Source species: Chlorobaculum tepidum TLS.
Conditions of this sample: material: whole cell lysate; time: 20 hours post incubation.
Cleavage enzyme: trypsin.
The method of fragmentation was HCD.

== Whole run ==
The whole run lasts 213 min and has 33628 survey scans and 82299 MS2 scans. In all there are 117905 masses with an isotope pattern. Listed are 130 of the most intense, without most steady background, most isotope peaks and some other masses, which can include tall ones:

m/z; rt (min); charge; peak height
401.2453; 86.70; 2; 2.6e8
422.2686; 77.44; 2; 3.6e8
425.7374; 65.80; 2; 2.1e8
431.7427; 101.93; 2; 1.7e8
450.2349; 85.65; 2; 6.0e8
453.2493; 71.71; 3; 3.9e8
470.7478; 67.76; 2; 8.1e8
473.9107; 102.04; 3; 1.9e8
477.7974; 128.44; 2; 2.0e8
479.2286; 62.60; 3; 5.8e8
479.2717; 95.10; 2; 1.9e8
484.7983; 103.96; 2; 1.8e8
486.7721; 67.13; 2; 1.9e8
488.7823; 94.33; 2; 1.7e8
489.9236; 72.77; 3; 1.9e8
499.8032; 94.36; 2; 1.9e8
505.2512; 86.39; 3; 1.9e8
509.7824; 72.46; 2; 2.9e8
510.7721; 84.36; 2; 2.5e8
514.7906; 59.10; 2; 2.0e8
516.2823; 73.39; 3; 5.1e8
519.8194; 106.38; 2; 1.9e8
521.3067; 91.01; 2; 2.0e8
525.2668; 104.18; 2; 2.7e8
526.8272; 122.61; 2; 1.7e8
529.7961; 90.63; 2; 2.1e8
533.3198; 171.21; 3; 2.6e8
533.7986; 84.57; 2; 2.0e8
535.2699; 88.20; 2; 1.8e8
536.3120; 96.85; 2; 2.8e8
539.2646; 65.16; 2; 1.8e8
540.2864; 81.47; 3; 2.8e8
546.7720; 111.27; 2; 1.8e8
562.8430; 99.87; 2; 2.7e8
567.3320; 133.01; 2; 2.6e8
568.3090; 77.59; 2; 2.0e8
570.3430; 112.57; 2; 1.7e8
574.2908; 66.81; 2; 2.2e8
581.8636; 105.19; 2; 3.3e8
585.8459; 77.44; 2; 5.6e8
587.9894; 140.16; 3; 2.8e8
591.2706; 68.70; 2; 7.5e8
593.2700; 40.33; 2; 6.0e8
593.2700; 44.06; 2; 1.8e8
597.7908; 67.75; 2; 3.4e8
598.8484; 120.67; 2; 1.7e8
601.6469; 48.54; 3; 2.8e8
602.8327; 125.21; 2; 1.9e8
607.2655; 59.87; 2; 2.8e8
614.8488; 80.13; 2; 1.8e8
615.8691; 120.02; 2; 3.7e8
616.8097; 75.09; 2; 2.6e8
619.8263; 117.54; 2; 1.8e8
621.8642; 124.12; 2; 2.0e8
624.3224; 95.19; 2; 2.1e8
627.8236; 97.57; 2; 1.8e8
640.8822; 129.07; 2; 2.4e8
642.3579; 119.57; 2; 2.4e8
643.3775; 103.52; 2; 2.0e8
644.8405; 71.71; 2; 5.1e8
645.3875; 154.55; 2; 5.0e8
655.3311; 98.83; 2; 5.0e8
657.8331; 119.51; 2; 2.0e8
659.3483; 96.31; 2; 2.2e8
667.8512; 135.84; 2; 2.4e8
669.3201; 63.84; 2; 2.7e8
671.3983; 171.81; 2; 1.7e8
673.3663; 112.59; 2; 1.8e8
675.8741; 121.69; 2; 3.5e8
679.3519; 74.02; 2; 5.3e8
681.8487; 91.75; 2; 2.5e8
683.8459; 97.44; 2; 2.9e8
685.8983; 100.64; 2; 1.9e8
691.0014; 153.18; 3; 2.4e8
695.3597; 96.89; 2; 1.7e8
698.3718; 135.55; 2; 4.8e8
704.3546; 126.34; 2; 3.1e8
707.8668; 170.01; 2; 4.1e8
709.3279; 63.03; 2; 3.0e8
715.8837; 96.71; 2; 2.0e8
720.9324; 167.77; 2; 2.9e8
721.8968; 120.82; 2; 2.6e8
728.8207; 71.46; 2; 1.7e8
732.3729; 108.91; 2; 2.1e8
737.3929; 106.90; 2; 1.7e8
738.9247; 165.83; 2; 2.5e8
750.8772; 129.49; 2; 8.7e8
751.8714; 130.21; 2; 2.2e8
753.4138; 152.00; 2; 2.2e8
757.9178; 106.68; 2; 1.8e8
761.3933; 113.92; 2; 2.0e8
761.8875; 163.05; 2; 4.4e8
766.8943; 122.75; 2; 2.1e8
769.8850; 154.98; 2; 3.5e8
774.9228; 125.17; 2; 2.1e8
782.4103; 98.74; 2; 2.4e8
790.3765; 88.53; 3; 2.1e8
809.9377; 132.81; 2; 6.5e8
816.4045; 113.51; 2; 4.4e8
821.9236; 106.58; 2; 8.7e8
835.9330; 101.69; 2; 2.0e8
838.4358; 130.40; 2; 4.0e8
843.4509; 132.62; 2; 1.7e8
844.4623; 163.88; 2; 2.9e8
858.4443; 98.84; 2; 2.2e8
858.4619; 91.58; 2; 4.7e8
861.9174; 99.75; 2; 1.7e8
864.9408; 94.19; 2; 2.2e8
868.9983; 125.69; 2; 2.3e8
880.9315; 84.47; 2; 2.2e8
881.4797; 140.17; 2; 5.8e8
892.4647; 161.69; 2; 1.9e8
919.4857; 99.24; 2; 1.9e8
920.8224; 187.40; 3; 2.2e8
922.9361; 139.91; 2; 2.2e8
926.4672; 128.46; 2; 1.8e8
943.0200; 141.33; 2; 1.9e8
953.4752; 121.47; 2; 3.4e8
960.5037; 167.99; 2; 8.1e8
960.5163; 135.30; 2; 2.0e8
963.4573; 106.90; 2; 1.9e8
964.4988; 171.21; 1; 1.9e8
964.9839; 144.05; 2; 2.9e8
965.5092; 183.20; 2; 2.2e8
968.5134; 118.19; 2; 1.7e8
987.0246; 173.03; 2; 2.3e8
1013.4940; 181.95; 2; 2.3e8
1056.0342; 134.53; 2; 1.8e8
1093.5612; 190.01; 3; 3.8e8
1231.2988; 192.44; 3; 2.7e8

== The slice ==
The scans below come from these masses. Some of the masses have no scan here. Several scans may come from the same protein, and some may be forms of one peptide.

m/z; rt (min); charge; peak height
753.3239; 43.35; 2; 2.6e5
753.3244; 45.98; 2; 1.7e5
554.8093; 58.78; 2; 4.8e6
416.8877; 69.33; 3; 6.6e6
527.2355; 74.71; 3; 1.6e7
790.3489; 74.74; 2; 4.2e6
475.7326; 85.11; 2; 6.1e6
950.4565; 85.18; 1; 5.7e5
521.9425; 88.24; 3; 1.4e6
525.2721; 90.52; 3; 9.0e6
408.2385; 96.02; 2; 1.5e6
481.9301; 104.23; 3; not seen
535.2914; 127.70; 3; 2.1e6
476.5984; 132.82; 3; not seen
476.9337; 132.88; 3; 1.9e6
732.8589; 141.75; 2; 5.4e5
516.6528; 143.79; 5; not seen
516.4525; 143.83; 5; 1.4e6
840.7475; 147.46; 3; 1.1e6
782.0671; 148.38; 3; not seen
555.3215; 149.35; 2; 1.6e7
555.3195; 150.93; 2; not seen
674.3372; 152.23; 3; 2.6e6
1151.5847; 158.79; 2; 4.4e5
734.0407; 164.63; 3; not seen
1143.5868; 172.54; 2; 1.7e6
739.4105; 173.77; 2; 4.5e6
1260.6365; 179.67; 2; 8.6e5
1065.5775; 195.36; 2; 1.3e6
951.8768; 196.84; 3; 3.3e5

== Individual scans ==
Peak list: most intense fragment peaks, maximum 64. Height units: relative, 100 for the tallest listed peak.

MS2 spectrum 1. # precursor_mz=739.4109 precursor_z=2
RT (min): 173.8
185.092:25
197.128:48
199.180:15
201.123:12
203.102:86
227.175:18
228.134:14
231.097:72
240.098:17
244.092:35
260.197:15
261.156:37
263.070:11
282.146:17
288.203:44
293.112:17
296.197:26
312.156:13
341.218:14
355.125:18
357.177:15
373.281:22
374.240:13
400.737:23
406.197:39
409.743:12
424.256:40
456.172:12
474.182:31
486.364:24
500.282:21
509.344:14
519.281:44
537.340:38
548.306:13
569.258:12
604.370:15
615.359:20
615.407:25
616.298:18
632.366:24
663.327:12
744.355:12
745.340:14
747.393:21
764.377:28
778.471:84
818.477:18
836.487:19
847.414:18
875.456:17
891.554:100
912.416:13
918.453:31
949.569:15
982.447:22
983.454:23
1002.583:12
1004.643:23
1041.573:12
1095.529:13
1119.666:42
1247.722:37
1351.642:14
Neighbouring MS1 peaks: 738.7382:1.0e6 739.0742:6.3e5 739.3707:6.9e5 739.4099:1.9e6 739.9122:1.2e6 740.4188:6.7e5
Ranked matches:
#1 TEQDILYELLLK (99%)
Explained peaks:
* 203.102 = a2
* 231.097 = b2
* 260.197 = y2
* 357.177 = int. QDI
* 373.281 = y3
* 406.197 = int. LYE
* 456.172 = b4-H2O
* 474.182 = b4
* 486.364 = y4
* 519.281 = int. ILYE
* 569.258 = b5-H2O
* 615.359 = y10-H2O^2+
* 615.407 = y5
* 778.471 = y6
* 891.554 = y7
* 1004.643 = y8
* 1119.666 = y9
* 1247.722 = y10
Apparently also in the isolation window: GIPVVQLPTTLLAM(ox)TDSSIGGK (3+, m/z 738.74): y3 261.156, y4 374.240, y6 548.306, y7 663.327, y8 764.377, y10 982.447, y11 1095.529

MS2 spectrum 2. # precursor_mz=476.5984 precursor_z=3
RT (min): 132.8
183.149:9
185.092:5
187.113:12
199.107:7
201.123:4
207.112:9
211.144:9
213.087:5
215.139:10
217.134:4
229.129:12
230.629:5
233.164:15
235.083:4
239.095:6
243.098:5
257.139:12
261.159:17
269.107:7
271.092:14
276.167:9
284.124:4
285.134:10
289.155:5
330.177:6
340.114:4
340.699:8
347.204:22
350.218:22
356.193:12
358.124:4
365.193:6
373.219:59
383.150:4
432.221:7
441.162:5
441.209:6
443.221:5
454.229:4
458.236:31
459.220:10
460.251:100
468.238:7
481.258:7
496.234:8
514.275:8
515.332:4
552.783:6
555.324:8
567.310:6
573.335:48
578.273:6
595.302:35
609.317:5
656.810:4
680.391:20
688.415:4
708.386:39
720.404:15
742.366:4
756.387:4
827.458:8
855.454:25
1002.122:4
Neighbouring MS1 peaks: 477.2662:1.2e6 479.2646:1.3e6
Ranked matches:
#1 LVHMGGIFLSPTR (99%)
Explained peaks:
* 185.092 = int. SP
* 187.113 = y3^2+
* 199.107 = int. PT
* 201.123 = int. LS
* 230.629 = y4^2+
* 233.164 = int. IF-CO
* 261.159 = int. IF
* 269.107 = int. HM
* 276.167 = y2
* 350.218 = b3
* 356.193 = y3-NH3
* 373.219 = y3
* 383.150 = int. HMGG
* 443.221 = y4-NH3
* 460.251 = y4
* 481.258 = b4
* 555.324 = y5-H2O
* 567.310 = a6
* 573.335 = y5
* 595.302 = b6
* 680.391 = a7
* 708.386 = b7
* 720.404 = y6
* 827.458 = a8
* 855.454 = b8

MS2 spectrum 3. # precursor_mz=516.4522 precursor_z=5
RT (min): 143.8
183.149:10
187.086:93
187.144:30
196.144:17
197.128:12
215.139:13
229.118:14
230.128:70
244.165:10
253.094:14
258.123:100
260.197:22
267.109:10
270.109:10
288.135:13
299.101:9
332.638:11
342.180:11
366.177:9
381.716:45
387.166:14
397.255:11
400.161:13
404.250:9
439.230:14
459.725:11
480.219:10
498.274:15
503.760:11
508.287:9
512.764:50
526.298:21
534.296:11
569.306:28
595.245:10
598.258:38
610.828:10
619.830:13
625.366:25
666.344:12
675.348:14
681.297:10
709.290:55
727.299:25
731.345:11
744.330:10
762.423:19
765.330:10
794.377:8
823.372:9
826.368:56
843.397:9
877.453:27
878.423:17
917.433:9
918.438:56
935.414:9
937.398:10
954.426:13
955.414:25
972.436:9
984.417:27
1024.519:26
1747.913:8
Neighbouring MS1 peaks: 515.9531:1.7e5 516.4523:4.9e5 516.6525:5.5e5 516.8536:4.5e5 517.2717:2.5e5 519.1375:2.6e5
Ranked matches:
#1 AWEPDRDNLDQTLFDHVEHLK (99%)
Explained peaks:
* 187.144 = int. TL-CO
* 197.128 = int. TL-H2O
* 215.139 = int. TL
* 229.118 = int. LD
* 230.128 = a2
* 253.094 = int. DH
* 258.123 = b2
* 260.197 = y2
* 267.109 = int. EH
* 342.180 = y8^3+
* 366.177 = int. HVE
* 381.716 = y6^2+
* 387.166 = b3
* 397.255 = y3
* 400.161 = int. FDH
* 439.230 = y7^2+
* 503.760 = y8-H2O^2+
* 508.287 = y4-H2O
* 512.764 = y8^2+
* 526.298 = y4
* 569.306 = y9^2+
* 598.258 = b10-NH3^2+
* 610.828 = y10-H2O^2+
* 619.830 = y10^2+
* 625.366 = y5
* 675.348 = y11-NH3^2+
* 762.423 = y6
* 877.453 = y7
* 984.417 = b8
* 1024.519 = y8

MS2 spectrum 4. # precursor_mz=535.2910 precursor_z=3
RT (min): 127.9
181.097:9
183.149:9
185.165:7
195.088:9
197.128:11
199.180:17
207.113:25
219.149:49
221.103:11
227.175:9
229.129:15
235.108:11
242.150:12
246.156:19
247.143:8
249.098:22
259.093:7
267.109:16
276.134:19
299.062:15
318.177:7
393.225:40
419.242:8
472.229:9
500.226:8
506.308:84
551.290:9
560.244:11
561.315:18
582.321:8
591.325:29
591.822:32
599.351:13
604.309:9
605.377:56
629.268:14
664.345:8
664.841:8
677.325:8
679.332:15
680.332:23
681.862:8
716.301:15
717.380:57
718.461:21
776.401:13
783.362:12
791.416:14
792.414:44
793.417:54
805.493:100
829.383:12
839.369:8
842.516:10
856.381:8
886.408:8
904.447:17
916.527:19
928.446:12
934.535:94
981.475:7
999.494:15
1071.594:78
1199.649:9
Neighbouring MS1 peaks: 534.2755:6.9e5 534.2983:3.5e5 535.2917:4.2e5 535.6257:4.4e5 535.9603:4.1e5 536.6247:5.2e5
Ranked matches:
#1 GIAYQHESLVLFAR (99%)
Explained peaks:
* 207.113 = int. AY-CO
* 229.129 = y2-NH3
* 235.108 = int. AY
* 242.150 = b3
* 246.156 = y2
* 249.098 = int. HE-H2O
* 267.109 = int. HE
* 393.225 = y3
* 500.226 = int. AYQH
* 506.308 = y4
* 591.325 = y10-H2O^2+
* 591.822 = y10-NH3^2+
* 605.377 = y5
* 681.862 = y11^2+
* 717.380 = y12^2+
* 718.461 = y6
* 805.493 = y7
* 886.408 = b8
* 916.527 = y8-H2O
* 934.535 = y8
* 981.475 = b9-H2O
* 999.494 = b9
* 1071.594 = y9
* 1199.649 = y10

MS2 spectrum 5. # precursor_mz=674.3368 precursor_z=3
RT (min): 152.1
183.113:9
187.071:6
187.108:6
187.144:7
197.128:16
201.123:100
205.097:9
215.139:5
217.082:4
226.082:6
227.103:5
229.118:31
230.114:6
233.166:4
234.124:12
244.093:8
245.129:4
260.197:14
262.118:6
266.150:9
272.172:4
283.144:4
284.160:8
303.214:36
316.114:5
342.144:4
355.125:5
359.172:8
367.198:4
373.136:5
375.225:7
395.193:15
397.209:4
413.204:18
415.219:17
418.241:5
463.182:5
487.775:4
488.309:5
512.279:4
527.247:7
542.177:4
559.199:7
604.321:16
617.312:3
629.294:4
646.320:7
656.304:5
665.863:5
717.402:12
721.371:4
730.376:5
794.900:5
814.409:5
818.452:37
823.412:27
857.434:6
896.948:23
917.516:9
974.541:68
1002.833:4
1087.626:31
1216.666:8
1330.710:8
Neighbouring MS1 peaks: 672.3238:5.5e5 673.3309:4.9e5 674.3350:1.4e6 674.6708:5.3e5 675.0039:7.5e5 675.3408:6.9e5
Ranked matches:
#1 DLFGEENELGVTIWDKR (99%)
Explained peaks:
* 187.071 = int. GE
* 187.144 = int. TI-CO
* 197.128 = int. TI-H2O
* 201.123 = a2
* 205.097 = int. FG
* 215.139 = int. TI
* 226.082 = int. EN-H2O
* 229.118 = b2
* 244.093 = int. EN
* 303.214 = y2
* 316.114 = int. GEE
* 355.125 = int. EEN-H2O
* 373.136 = int. EEN
* 418.241 = y3
* 463.182 = int. FGEE
* 487.775 = y8^2+
* 604.321 = y4
* 665.863 = y11^2+
* 717.402 = y5
* 721.371 = y12-H2O^2+
* 730.376 = y12^2+
* 794.900 = y13^2+
* 814.409 = y14-H2O^2+
* 818.452 = y6
* 823.412 = y14^2+
* 896.948 = y15^2+
* 917.516 = y7
* 974.541 = y8
* 1087.626 = y9
* 1216.666 = y10
* 1330.710 = y11

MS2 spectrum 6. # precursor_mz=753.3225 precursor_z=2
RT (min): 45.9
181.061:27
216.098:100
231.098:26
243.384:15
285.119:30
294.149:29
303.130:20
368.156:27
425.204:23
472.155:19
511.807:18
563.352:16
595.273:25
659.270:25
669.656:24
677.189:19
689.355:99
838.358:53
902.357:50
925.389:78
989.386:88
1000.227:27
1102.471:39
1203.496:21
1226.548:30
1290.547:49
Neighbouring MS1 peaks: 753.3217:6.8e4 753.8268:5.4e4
Ranked matches:
#1 SQSTLSGGESM(ox)YDK (99%)
Explained peaks:
* 216.098 = b2
* 285.119 = b3-H2O
* 303.130 = b3
* 425.204 = y3
* 595.273 = y5-CH4SO
* 659.270 = y5
* 838.358 = y8-CH4SO
* 902.357 = y8
* 925.389 = y9-CH4SO
* 989.386 = y9
* 1102.471 = y10
* 1226.548 = y12-CH4SO
* 1290.547 = y12

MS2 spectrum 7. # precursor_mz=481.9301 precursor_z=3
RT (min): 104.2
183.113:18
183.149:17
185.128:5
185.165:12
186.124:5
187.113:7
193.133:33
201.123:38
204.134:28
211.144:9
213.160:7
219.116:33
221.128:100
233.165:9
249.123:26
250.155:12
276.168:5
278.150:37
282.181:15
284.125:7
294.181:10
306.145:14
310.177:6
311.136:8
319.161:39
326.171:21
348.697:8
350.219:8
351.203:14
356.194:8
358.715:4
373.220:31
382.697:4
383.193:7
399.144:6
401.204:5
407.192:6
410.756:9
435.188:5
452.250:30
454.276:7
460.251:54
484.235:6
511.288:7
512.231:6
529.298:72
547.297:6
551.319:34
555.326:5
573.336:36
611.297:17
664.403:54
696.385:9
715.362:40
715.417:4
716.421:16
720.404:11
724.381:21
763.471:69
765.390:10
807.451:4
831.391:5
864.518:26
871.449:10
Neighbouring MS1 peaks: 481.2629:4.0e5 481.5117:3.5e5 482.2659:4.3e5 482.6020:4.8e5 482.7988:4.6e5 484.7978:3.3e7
Compared with scan 2, this peptide measures about 16.00 Da heavier. Recurring here: that scan's b3, y2, y3, y3^2+, y4, y5 and y6. Moved by the same mass: that scan's b6 to 611.297, b7 to 724.381, b8 to 871.449.
Ranked matches:
#1 LVHM(ox)GGIFLSPTR (99%)
Explained peaks:
* 185.165 = a2
* 187.113 = y3^2+
* 213.160 = b2
* 276.168 = y2
* 350.219 = b3
* 356.194 = y3-NH3
* 373.220 = y3
* 460.251 = y4
* 547.297 = b6-CH4SO
* 555.326 = y5-H2O
* 573.336 = y5
* 611.297 = b6
* 696.385 = a7
* 720.404 = y6
* 724.381 = b7
* 807.451 = b8-CH4SO
* 871.449 = b8
Apparently also in the isolation window: VTVIVTGFK (2+, m/z 482.30): b2 201.123, y2 294.181, y3 351.203, y4 452.250, y5 551.319, y6 664.403, y7 763.471, y8 864.518

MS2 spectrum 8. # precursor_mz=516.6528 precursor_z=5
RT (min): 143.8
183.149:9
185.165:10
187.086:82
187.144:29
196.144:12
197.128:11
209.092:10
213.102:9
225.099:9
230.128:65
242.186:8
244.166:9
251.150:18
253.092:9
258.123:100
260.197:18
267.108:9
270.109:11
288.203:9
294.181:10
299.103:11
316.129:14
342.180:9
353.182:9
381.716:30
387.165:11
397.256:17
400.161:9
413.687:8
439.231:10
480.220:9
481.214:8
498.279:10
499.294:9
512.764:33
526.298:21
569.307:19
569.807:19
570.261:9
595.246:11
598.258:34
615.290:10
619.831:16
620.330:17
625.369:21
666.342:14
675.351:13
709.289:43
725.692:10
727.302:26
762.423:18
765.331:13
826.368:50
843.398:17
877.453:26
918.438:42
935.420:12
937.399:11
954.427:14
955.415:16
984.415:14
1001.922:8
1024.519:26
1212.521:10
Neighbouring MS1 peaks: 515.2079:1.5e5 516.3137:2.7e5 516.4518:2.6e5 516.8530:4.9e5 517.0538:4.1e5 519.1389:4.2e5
Ranked matches:
#1 AWEPDRDNLDQTLFDHVEHLK at M+1 (99%)
Explained peaks:
* 225.099 = int. DH-CO
* 230.128 = a2
* 242.186 = y2-H2O
* 251.150 = int. HL
* 253.092 = int. DH
* 258.123 = b2
* 260.197 = y2
* 267.108 = int. EH
* 316.129 = int. WE
* 342.180 = y8^3+
* 381.716 = y6^2+
* 387.165 = b3
* 397.256 = y3
* 400.161 = int. FDH
* 439.231 = y7^2+
* 512.764 = y8^2+
* 526.298 = y4
* 569.307 = y9^2+
* 569.807 = y9^2+ 13C
* 598.258 = b10-NH3^2+
* 619.831 = y10^2+
* 620.330 = y10^2+ 13C
* 625.369 = y5
* 675.351 = y11-NH3^2+
* 762.423 = y6
* 877.453 = y7
* 984.415 = b8
* 1024.519 = y8
* 1212.521 = b10

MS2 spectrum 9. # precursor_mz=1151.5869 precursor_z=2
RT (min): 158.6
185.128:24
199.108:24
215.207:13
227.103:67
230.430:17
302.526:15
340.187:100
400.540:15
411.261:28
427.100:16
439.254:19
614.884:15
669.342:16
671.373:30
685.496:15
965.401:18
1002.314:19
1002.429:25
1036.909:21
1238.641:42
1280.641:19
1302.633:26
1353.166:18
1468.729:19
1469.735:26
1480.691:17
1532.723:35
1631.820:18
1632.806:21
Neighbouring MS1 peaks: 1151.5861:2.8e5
Ranked matches:
#1 ALFPELVTEGPDGAAVNM(ox)DVLK (60%)
#2 none of these (40%)
Explained peaks:
* 185.128 = b2
* 340.187 = int. PEL
* 439.254 = int. PELV
* 669.342 = int. PELVTE
* 671.373 = b6
* 1238.641 = y13-CH4SO
* 1302.633 = y13
* 1468.729 = b15
* 1469.735 = b15 13C
* 1532.723 = y15

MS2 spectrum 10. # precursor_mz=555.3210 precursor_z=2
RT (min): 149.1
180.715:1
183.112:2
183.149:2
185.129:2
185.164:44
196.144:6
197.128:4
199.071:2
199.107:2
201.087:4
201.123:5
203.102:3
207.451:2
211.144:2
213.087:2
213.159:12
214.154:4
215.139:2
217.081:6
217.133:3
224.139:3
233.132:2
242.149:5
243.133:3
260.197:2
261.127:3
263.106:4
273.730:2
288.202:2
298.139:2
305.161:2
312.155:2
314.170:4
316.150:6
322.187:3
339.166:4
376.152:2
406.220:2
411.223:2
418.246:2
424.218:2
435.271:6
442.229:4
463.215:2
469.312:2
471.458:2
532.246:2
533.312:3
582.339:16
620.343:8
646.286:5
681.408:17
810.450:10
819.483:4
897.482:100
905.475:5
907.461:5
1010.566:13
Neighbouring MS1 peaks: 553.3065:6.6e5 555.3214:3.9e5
Ranked matches:
#1 VLSEVFLFR (99%)
Explained peaks:
* 183.112 = int. LS-H2O
* 185.164 = a2
* 199.071 = int. SE-H2O
* 201.123 = int. LS
* 213.159 = b2
* 217.081 = int. SE
* 298.139 = int. SEV-H2O
* 305.161 = y2-NH3
* 316.150 = int. SEV
* 322.187 = y2
* 411.223 = b4-H2O
* 418.246 = y3-NH3
* 435.271 = y3
* 463.215 = int. SEVF
* 582.339 = y4
* 681.408 = y5
* 810.450 = y6
* 897.482 = y7
* 1010.566 = y8

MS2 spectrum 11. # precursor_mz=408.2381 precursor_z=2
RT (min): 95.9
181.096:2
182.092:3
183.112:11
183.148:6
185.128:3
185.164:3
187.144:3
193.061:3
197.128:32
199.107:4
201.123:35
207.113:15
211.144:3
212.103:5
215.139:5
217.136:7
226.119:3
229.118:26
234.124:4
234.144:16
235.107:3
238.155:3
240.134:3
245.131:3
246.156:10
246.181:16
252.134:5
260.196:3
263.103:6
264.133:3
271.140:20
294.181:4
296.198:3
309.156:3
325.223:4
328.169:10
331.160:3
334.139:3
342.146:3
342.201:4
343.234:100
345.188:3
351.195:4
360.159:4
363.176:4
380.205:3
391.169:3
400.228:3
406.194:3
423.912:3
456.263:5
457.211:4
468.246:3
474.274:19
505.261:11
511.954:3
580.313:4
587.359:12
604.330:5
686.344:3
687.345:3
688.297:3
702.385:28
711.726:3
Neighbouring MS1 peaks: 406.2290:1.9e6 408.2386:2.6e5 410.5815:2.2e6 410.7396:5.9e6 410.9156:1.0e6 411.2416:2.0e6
Ranked matches:
#1 IDIMPVK (99%)
Explained peaks:
* 197.128 = int. PV
* 201.123 = a2
* 217.136 = int. IM-CO
* 229.118 = b2
* 245.131 = int. IM
* 246.181 = y2
* 294.181 = y5^2+
* 325.223 = y3-H2O
* 328.169 = int. MPV
* 342.201 = b3
* 343.234 = y3
* 360.159 = int. DIM
* 456.263 = y4-H2O
* 457.211 = int. DIMP
* 474.274 = y4
* 587.359 = y5
* 702.385 = y6

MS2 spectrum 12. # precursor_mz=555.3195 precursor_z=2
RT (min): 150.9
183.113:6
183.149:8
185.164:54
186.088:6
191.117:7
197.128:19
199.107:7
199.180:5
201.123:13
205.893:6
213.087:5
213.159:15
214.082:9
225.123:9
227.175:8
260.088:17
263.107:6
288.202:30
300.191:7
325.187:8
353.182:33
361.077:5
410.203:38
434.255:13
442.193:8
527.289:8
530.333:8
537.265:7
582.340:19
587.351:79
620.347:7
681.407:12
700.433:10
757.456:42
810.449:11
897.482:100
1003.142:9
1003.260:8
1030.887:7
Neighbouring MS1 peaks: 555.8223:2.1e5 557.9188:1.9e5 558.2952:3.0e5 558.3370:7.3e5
The same precursor as scan 10, but 2 min later. The peaks in common include scan 10's b2, y4, y5, y6 and y7.
Ranked matches:
#1 VLSEVFLFR (98%)
Explained peaks:
* 185.164 = a2
* 213.159 = b2
* 300.191 = b3
* 582.340 = y4
* 681.407 = y5
* 810.449 = y6
* 897.482 = y7

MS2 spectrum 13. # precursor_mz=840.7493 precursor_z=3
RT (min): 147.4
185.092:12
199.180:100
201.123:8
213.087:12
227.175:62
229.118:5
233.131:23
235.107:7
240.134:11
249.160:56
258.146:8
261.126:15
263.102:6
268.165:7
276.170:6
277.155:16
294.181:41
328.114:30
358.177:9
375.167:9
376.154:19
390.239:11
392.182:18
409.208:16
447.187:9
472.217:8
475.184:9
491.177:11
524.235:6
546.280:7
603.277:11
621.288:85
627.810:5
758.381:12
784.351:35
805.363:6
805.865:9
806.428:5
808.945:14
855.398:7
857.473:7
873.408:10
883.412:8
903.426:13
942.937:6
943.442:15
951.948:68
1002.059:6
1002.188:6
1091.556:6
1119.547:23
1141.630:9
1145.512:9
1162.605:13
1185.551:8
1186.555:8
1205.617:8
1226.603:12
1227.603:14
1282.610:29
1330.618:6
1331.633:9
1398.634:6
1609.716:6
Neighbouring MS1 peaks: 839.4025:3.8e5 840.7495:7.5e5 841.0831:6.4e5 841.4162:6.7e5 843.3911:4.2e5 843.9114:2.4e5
Ranked matches:
#1 LIYIDPPYNTGKDFVYPDDFK (99%)
Explained peaks:
* 185.092 = int. DP-CO
* 199.180 = a2
* 201.123 = int. ID-CO
* 213.087 = int. DP
* 227.175 = b2
* 229.118 = int. ID
* 233.131 = int. PY-CO
* 235.107 = int. DF-CO
* 261.126 = int. PY
* 263.102 = int. DF
* 276.170 = y2-H2O
* 277.155 = y2-NH3
* 294.181 = y2
* 328.114 = int. PDD
* 358.177 = int. PPY
* 375.167 = int. PYN
* 390.239 = b3
* 392.182 = y3-NH3
* 409.208 = y3
* 472.217 = int. PPYN
* 475.184 = int. PDDF
* 491.177 = int. YPDD
* 524.235 = y4
* 603.277 = y5-H2O
* 621.288 = y5
* 784.351 = y6
* 883.412 = y7
* 903.426 = y15^2+
* 942.937 = y16-H2O^2+
* 943.442 = y16-NH3^2+
* 951.948 = y16^2+
* 1145.512 = y9

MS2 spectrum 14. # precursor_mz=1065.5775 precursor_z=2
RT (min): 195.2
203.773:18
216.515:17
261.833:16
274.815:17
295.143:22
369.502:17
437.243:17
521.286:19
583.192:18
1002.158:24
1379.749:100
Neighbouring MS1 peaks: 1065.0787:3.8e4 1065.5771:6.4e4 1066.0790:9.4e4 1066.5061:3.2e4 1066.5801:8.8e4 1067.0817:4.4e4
Ranked matches:
#1 FFLETLPLPIELLENADR (60%)
#2 none of these (40%)
Explained peaks:
* 295.143 = b2
* 1379.749 = y12

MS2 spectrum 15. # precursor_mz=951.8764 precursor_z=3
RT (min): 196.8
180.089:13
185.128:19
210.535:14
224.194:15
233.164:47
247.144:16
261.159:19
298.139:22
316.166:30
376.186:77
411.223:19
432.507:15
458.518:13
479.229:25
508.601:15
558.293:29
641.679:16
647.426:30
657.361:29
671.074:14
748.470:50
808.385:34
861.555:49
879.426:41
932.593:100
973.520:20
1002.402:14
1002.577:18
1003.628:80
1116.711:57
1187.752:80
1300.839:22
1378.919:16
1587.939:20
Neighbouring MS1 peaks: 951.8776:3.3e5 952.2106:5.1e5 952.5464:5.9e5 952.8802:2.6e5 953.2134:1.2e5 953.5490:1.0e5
Ranked matches:
#1 FLDVTVPAFYITDAIALAAITFLVLR (90%)
Explained peaks:
* 185.128 = int. AI
* 233.164 = a2
* 261.159 = b2
* 316.166 = int. PAF
* 376.186 = b3
* 479.229 = int. PAFY
* 558.293 = b5-H2O
* 647.426 = y5
* 657.361 = b6-H2O
* 748.470 = y6
* 861.555 = y7
* 932.593 = y8
* 1003.628 = y9
* 1116.711 = y10
* 1187.752 = y11
* 1300.839 = y12
* 1587.939 = y15

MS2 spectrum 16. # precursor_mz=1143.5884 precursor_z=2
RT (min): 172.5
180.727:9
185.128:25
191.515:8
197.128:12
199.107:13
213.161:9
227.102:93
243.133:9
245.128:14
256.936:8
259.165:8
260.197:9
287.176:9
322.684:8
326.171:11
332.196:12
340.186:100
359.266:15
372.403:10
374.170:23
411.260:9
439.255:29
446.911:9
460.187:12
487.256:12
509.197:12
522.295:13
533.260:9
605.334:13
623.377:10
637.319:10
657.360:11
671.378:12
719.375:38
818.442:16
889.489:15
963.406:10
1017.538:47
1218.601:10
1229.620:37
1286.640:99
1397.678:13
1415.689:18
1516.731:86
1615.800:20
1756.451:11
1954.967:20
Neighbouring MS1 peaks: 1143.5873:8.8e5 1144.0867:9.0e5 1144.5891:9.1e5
Ranked matches:
#1 ALFPELVTEGPDGAAVNMDVLK (99%)
Explained peaks:
* 185.128 = b2
* 199.107 = int. PE-CO
* 213.161 = int. LV
* 227.102 = int. PE
* 243.133 = int. EL
* 245.128 = int. FP
* 260.197 = y2
* 332.196 = b3
* 340.186 = int. PEL
* 359.266 = y3
* 374.170 = int. FPE
* 439.255 = int. PELV
* 460.187 = int. VNMD
* 487.256 = int. LFPE
* 605.334 = y5
* 671.378 = b6
* 719.375 = y6
* 818.442 = y7
* 889.489 = y8
* 1017.538 = y10
* 1229.620 = y12
* 1286.640 = y13
* 1397.678 = b14
* 1415.689 = y14
* 1516.731 = y15
* 1615.800 = y16
* 1954.967 = y19

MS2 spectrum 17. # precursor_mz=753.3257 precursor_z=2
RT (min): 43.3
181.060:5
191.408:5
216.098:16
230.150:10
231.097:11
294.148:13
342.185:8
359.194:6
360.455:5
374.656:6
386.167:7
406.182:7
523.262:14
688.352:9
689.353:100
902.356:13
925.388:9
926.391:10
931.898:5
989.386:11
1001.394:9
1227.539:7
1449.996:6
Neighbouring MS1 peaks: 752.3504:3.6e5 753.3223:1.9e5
The same precursor as scan 6, but 3 min earlier. Shared peaks include scan 6's b2, y8 and y9.
Ranked matches:
#1 SQSTLSGGESM(ox)YDK (60%)
#2 none of these (40%)
Explained peaks:
* 216.098 = b2
* 386.167 = b4-H2O
* 902.356 = y8
* 925.388 = y9-CH4SO
* 926.391 = y9-CH4SO 13C
* 989.386 = y9

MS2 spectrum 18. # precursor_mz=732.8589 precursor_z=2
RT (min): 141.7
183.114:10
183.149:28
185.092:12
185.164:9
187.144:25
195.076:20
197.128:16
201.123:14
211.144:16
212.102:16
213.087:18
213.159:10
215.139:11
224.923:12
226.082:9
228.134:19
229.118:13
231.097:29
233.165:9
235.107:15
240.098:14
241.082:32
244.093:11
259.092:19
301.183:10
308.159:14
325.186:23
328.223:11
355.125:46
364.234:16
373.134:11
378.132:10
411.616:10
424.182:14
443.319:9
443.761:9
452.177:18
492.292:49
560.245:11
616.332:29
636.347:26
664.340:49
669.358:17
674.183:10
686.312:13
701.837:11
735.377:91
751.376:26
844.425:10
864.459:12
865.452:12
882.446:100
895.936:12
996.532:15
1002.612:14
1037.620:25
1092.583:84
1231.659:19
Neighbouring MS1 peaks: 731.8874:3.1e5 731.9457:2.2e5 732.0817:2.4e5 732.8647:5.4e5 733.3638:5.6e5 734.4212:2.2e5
Ranked matches:
#1 EENPLFAGDLGFR (99%)
Explained peaks:
* 183.149 = int. PL-CO
* 201.123 = int. DL-CO
* 211.144 = int. PL
* 212.102 = int. NP
* 226.082 = int. EN-H2O
* 229.118 = int. DL
* 231.097 = a2
* 241.082 = b2-H2O
* 244.093 = int. EN
* 259.092 = b2
* 325.186 = int. NPL
* 355.125 = b3-H2O
* 373.134 = b3
* 452.177 = b4-H2O
* 492.292 = y4
* 664.340 = y6
* 735.377 = y7
* 882.446 = y8
* 1092.583 = y10

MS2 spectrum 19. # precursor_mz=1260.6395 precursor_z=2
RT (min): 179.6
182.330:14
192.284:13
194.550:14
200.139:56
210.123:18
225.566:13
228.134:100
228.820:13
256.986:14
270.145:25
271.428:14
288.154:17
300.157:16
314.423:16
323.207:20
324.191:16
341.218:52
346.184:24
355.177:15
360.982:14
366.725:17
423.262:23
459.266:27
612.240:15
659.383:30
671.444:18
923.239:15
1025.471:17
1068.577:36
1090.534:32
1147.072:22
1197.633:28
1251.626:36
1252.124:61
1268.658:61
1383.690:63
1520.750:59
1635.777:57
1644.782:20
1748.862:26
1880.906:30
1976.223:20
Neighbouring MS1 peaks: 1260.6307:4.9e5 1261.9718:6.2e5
Ranked matches:
#1 QVIVAEMLDHDAEFYVSIIGNR at M+1 (90%)
Explained peaks:
* 200.139 = a2
* 210.123 = b2-H2O
* 228.134 = b2
* 300.157 = int. VAE
* 323.207 = b3-H2O
* 324.191 = b3-NH3
* 341.218 = b3
* 346.184 = y3
* 423.262 = b4-NH3
* 459.266 = y4
* 659.383 = y6
* 1068.577 = y9
* 1197.633 = y10
* 1268.658 = y11
* 1383.690 = y12
* 1520.750 = y13
* 1635.777 = y14
* 1748.862 = y15

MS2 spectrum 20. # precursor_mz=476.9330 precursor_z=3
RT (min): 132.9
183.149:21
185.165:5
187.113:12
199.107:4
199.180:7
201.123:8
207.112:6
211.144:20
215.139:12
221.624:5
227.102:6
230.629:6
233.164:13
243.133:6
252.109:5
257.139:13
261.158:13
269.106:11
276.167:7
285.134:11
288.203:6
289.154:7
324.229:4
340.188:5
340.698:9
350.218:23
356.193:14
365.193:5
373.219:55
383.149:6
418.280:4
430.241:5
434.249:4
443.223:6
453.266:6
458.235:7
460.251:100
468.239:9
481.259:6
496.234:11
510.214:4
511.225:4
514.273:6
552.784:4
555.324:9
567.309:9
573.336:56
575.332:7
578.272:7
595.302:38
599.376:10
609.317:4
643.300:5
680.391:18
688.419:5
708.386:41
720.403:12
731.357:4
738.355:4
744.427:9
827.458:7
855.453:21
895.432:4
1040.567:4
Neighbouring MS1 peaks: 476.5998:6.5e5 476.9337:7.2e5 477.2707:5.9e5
Ranked matches:
#1 LVHMGGIFLSPTR at M+1 (99%)
Explained peaks:
* 185.165 = a2
* 187.113 = y3^2+
* 199.107 = int. PT
* 201.123 = int. LS
* 221.624 = y4-H2O^2+
* 230.629 = y4^2+
* 233.164 = int. IF-CO
* 261.158 = int. IF
* 269.106 = int. HM
* 276.167 = y2
* 350.218 = b3
* 356.193 = y3-NH3
* 373.219 = y3
* 383.149 = int. HMGG
* 443.223 = y4-NH3
* 453.266 = a4
* 460.251 = y4
* 481.259 = b4
* 555.324 = y5-H2O
* 567.309 = a6
* 573.336 = y5
* 595.302 = b6
* 680.391 = a7
* 708.386 = b7
* 720.403 = y6
* 827.458 = a8
* 855.453 = b8

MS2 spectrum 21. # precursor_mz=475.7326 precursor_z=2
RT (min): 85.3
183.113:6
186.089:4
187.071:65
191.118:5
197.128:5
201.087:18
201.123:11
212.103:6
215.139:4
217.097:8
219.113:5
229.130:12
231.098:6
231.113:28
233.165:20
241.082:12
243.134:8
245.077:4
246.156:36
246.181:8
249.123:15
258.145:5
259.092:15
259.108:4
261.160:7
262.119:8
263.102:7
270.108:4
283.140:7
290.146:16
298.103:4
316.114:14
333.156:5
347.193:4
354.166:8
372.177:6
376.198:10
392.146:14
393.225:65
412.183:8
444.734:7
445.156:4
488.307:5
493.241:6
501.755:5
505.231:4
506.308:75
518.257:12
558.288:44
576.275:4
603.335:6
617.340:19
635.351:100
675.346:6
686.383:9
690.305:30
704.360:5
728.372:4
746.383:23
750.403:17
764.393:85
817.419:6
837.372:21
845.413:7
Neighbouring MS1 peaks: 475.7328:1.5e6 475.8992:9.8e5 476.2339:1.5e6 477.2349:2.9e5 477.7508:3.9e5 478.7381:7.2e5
Ranked matches:
#1 DAEELFAR (99%)
Explained peaks:
* 187.071 = b2
* 191.118 = int. FA-CO
* 201.087 = int. AE
* 215.139 = int. EL-CO
* 219.113 = int. FA
* 229.130 = y2-NH3
* 231.098 = int. EE-CO
* 233.165 = int. LF-CO
* 241.082 = int. EE-H2O
* 243.134 = int. EL
* 246.156 = y2
* 259.092 = int. EE
* 261.160 = int. LF
* 298.103 = b3-H2O
* 316.114 = b3
* 354.166 = int. EEL-H2O
* 372.177 = int. EEL
* 376.198 = y3-NH3
* 393.225 = y3
* 445.156 = b4
* 506.308 = y4
* 617.340 = y5-H2O
* 635.351 = y5
* 746.383 = y6-H2O
* 764.393 = y6
* 817.419 = y7-H2O

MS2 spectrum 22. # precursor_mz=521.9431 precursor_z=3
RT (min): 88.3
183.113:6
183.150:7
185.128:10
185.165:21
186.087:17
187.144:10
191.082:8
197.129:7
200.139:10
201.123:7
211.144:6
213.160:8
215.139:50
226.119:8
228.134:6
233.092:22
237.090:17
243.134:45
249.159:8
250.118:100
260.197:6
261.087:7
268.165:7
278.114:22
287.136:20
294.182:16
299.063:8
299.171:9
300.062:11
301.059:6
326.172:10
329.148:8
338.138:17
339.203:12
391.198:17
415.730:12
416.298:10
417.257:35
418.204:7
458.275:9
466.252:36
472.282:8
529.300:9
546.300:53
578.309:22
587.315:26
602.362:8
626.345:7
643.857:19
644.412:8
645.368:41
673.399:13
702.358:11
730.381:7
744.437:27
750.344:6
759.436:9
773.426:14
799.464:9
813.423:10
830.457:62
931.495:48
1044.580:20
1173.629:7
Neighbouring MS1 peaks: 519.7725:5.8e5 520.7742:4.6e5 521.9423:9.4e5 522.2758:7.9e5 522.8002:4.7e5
Ranked matches:
#1 NYLELTGQVEGGRK (99%)
Explained peaks:
* 186.087 = int. GQ
* 187.144 = int. LT-CO
* 197.129 = int. LT-H2O
* 200.139 = int. QV-CO
* 215.139 = int. LT
* 228.134 = int. QV
* 243.134 = int. LE
* 250.118 = a2
* 261.087 = b2-NH3
* 278.114 = b2
* 287.136 = int. TGQ
* 391.198 = b3
* 415.730 = y8^2+
* 417.257 = y4
* 466.252 = y9^2+
* 546.300 = y5
* 578.309 = y11-H2O^2+
* 587.315 = y11^2+
* 643.857 = y12^2+
* 645.368 = y6
* 773.426 = y7
* 813.423 = y8-NH3
* 931.495 = y9
* 1044.580 = y10
* 1173.629 = y11

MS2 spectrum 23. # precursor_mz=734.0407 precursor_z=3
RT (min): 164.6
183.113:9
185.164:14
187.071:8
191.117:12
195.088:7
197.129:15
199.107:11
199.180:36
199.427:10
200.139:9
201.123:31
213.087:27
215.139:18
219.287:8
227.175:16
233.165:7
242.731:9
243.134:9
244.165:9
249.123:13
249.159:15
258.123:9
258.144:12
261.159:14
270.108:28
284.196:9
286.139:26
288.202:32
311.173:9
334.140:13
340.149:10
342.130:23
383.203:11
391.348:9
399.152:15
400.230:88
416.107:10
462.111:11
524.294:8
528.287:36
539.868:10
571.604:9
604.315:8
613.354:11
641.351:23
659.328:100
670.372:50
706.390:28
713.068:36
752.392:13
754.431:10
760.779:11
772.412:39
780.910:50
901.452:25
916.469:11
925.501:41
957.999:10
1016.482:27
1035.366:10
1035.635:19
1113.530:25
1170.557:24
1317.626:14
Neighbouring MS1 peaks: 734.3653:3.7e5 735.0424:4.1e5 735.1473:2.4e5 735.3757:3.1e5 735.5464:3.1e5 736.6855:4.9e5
Ranked matches:
#1 LLEDGLIEFGPDEIMQPQR (90%)
Explained peaks:
* 199.180 = a2
* 227.175 = b2
* 270.108 = int. GPD
* 284.196 = int. GLI
* 286.139 = int. DGL
* 334.140 = int. EFG
* 342.130 = int. PDE
* 383.203 = y3-NH3
* 399.152 = int. GPDE
* 400.230 = y3
* 528.287 = y4
* 613.354 = a6
* 641.351 = b6
* 659.328 = y5
* 754.431 = b7
* 772.412 = y6
* 901.452 = y7
* 1016.482 = y8
* 1113.530 = y9
* 1170.557 = y10
* 1317.626 = y11

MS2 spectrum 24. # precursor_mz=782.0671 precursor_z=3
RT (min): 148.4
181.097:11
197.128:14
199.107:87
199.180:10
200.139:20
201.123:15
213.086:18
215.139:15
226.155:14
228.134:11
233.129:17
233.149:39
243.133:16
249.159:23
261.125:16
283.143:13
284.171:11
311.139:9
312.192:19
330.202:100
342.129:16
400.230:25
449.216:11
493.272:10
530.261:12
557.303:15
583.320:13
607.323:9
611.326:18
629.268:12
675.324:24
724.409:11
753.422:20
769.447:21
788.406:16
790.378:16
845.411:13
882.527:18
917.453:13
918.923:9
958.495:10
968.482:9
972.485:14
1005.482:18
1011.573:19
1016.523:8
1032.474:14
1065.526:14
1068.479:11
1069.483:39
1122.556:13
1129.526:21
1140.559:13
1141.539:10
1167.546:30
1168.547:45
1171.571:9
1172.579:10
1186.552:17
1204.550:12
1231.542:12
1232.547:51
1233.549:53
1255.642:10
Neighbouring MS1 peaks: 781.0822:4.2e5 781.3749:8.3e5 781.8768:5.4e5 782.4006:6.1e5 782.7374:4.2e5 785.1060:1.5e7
Ranked matches:
#1 KLLEDGLIEFGPDEIM(ox)QPQR (99%)
Explained peaks:
* 400.230 = y3
* 611.326 = y5-CH4SO
* 675.324 = y5
* 724.409 = y6-CH4SO
* 769.447 = b7
* 788.406 = y6
* 882.527 = b8
* 917.453 = y7
* 968.482 = y8-CH4SO
* 1011.573 = b9
* 1032.474 = y8
* 1065.526 = y9-CH4SO
* 1122.556 = y10-CH4SO
* 1129.526 = y9
* 1168.547 = y10-H2O
* 1186.552 = y10

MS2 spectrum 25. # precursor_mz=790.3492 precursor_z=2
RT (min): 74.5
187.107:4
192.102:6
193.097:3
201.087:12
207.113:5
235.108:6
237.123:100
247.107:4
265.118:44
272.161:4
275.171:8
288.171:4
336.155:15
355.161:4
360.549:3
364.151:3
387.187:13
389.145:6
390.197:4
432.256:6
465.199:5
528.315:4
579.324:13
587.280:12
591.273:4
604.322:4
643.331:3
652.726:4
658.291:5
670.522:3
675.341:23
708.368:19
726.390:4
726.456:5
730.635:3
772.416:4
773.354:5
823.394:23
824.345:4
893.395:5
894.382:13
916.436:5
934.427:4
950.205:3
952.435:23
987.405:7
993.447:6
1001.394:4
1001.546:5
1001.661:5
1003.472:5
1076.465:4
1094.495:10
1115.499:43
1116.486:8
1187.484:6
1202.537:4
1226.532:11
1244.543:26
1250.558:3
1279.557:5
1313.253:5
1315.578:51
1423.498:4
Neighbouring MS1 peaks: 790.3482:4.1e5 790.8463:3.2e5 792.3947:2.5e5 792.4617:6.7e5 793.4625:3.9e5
Ranked matches:
#1 TYAEYEDEFREK (99%)
Explained peaks:
* 201.087 = int. AE
* 207.113 = int. YA-CO
* 235.108 = int. YA
* 237.123 = a2
* 247.107 = b2-H2O
* 265.118 = b2
* 336.155 = b3
* 364.151 = int. YAE
* 432.256 = y3
* 465.199 = b4
* 579.324 = y4
* 658.291 = y10^2+
* 708.368 = y5
* 823.394 = y6
* 934.427 = y7-H2O
* 952.435 = y7
* 1115.499 = y8
* 1226.532 = y9-H2O
* 1244.543 = y9
* 1315.578 = y10

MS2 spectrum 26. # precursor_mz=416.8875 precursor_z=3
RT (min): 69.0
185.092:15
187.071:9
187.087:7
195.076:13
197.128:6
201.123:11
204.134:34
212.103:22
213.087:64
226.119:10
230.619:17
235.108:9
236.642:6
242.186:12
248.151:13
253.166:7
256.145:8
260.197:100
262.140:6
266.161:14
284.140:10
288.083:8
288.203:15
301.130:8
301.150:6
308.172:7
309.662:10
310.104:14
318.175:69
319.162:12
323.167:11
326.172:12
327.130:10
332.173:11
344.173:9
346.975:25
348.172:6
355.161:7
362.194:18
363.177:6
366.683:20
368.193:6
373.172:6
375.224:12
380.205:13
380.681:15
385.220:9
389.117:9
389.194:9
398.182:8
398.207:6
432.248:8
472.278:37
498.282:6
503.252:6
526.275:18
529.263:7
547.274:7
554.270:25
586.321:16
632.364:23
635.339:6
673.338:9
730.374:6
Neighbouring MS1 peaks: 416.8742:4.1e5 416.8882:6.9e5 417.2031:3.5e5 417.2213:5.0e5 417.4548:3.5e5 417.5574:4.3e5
Ranked matches:
#1 HKNPWNPDIK (99%)
Explained peaks:
* 230.619 = b4-NH3^2+
* 236.642 = y4^2+
* 242.186 = y2-H2O
* 248.151 = b2-H2O
* 260.197 = y2
* 266.161 = b2
* 323.167 = b5-H2O^2+
* 326.172 = int. PDI
* 327.130 = int. NPD
* 332.173 = b5^2+
* 362.194 = b3-H2O
* 363.177 = b3-NH3
* 375.224 = y3
* 380.205 = b3
* 380.681 = b6-NH3^2+
* 389.194 = b6^2+
* 398.182 = int. NPW
* 472.278 = y4
* 526.275 = int. KNPW
* 586.321 = y5

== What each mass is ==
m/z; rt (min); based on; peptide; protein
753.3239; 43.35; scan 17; SQSTLSGGESM(ox)YDK (uncertain); mod, if the peptide is right
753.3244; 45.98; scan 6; SQSTLSGGESM(ox)YDK; mod
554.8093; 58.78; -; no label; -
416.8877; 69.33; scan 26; HKNPWNPDIK; dsrM
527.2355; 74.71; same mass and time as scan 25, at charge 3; TYAEYEDEFREK; dsrM
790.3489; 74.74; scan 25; TYAEYEDEFREK; dsrM
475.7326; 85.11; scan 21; DAEELFAR; mod
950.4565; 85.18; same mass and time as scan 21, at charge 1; DAEELFAR; mod
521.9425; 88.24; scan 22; NYLELTGQVEGGRK; mod
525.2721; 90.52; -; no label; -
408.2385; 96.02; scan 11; IDIMPVK; dsrM
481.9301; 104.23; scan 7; LVHM(ox)GGIFLSPTR; dsrM
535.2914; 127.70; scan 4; GIAYQHESLVLFAR; mod
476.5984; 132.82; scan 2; LVHMGGIFLSPTR; dsrM
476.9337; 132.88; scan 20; LVHMGGIFLSPTR at M+1; dsrM
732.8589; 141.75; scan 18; EENPLFAGDLGFR; mod
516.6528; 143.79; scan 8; AWEPDRDNLDQTLFDHVEHLK at M+1; mod
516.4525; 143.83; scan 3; AWEPDRDNLDQTLFDHVEHLK; mod
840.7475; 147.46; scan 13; LIYIDPPYNTGKDFVYPDDFK; mod
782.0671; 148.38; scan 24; KLLEDGLIEFGPDEIM(ox)QPQR; mod
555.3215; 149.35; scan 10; VLSEVFLFR; dsrM
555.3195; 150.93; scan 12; VLSEVFLFR; dsrM
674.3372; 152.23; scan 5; DLFGEENELGVTIWDKR; mod
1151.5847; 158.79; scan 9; ALFPELVTEGPDGAAVNM(ox)DVLK (uncertain); mod, if the peptide is right
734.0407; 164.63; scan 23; LLEDGLIEFGPDEIMQPQR; mod
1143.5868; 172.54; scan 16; ALFPELVTEGPDGAAVNMDVLK; mod
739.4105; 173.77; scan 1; TEQDILYELLLK; mod
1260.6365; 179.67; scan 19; QVIVAEMLDHDAEFYVSIIGNR at M+1; Citrate lyase, subunit1 (Q8KDG1)
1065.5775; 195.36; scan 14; FFLETLPLPIELLENADR (uncertain); dsrM, if the peptide is right
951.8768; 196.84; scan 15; FLDVTVPAFYITDAIALAAITFLVLR; dsrM

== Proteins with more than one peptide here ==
- Scans 1, 3, 4, 5, 6, 8, 13, 16, 18, 21, 22, 23 and 24: 12 peptides of site-specific DNA-methyltransferase (adenine-specific) (mod, Q8KDY6). These scans cover residues 26-47, 123-143, 148-161, 215-231, 239-260, 300-313, 367-386, 518-530, 541-561 and 565-576 of its 669 residues. Scans 9 and 17 may belong here too.
- Scans 2, 7, 10, 11, 12, 15, 20, 25 and 26: 6 peptides of DsrM protein (dsrM, Q8KAB9). These scans cover residues 94-102, 165-190, 228-234, 274-286, 297-306 and 309-320 of its 331 residues. Scan 14 may belong here too.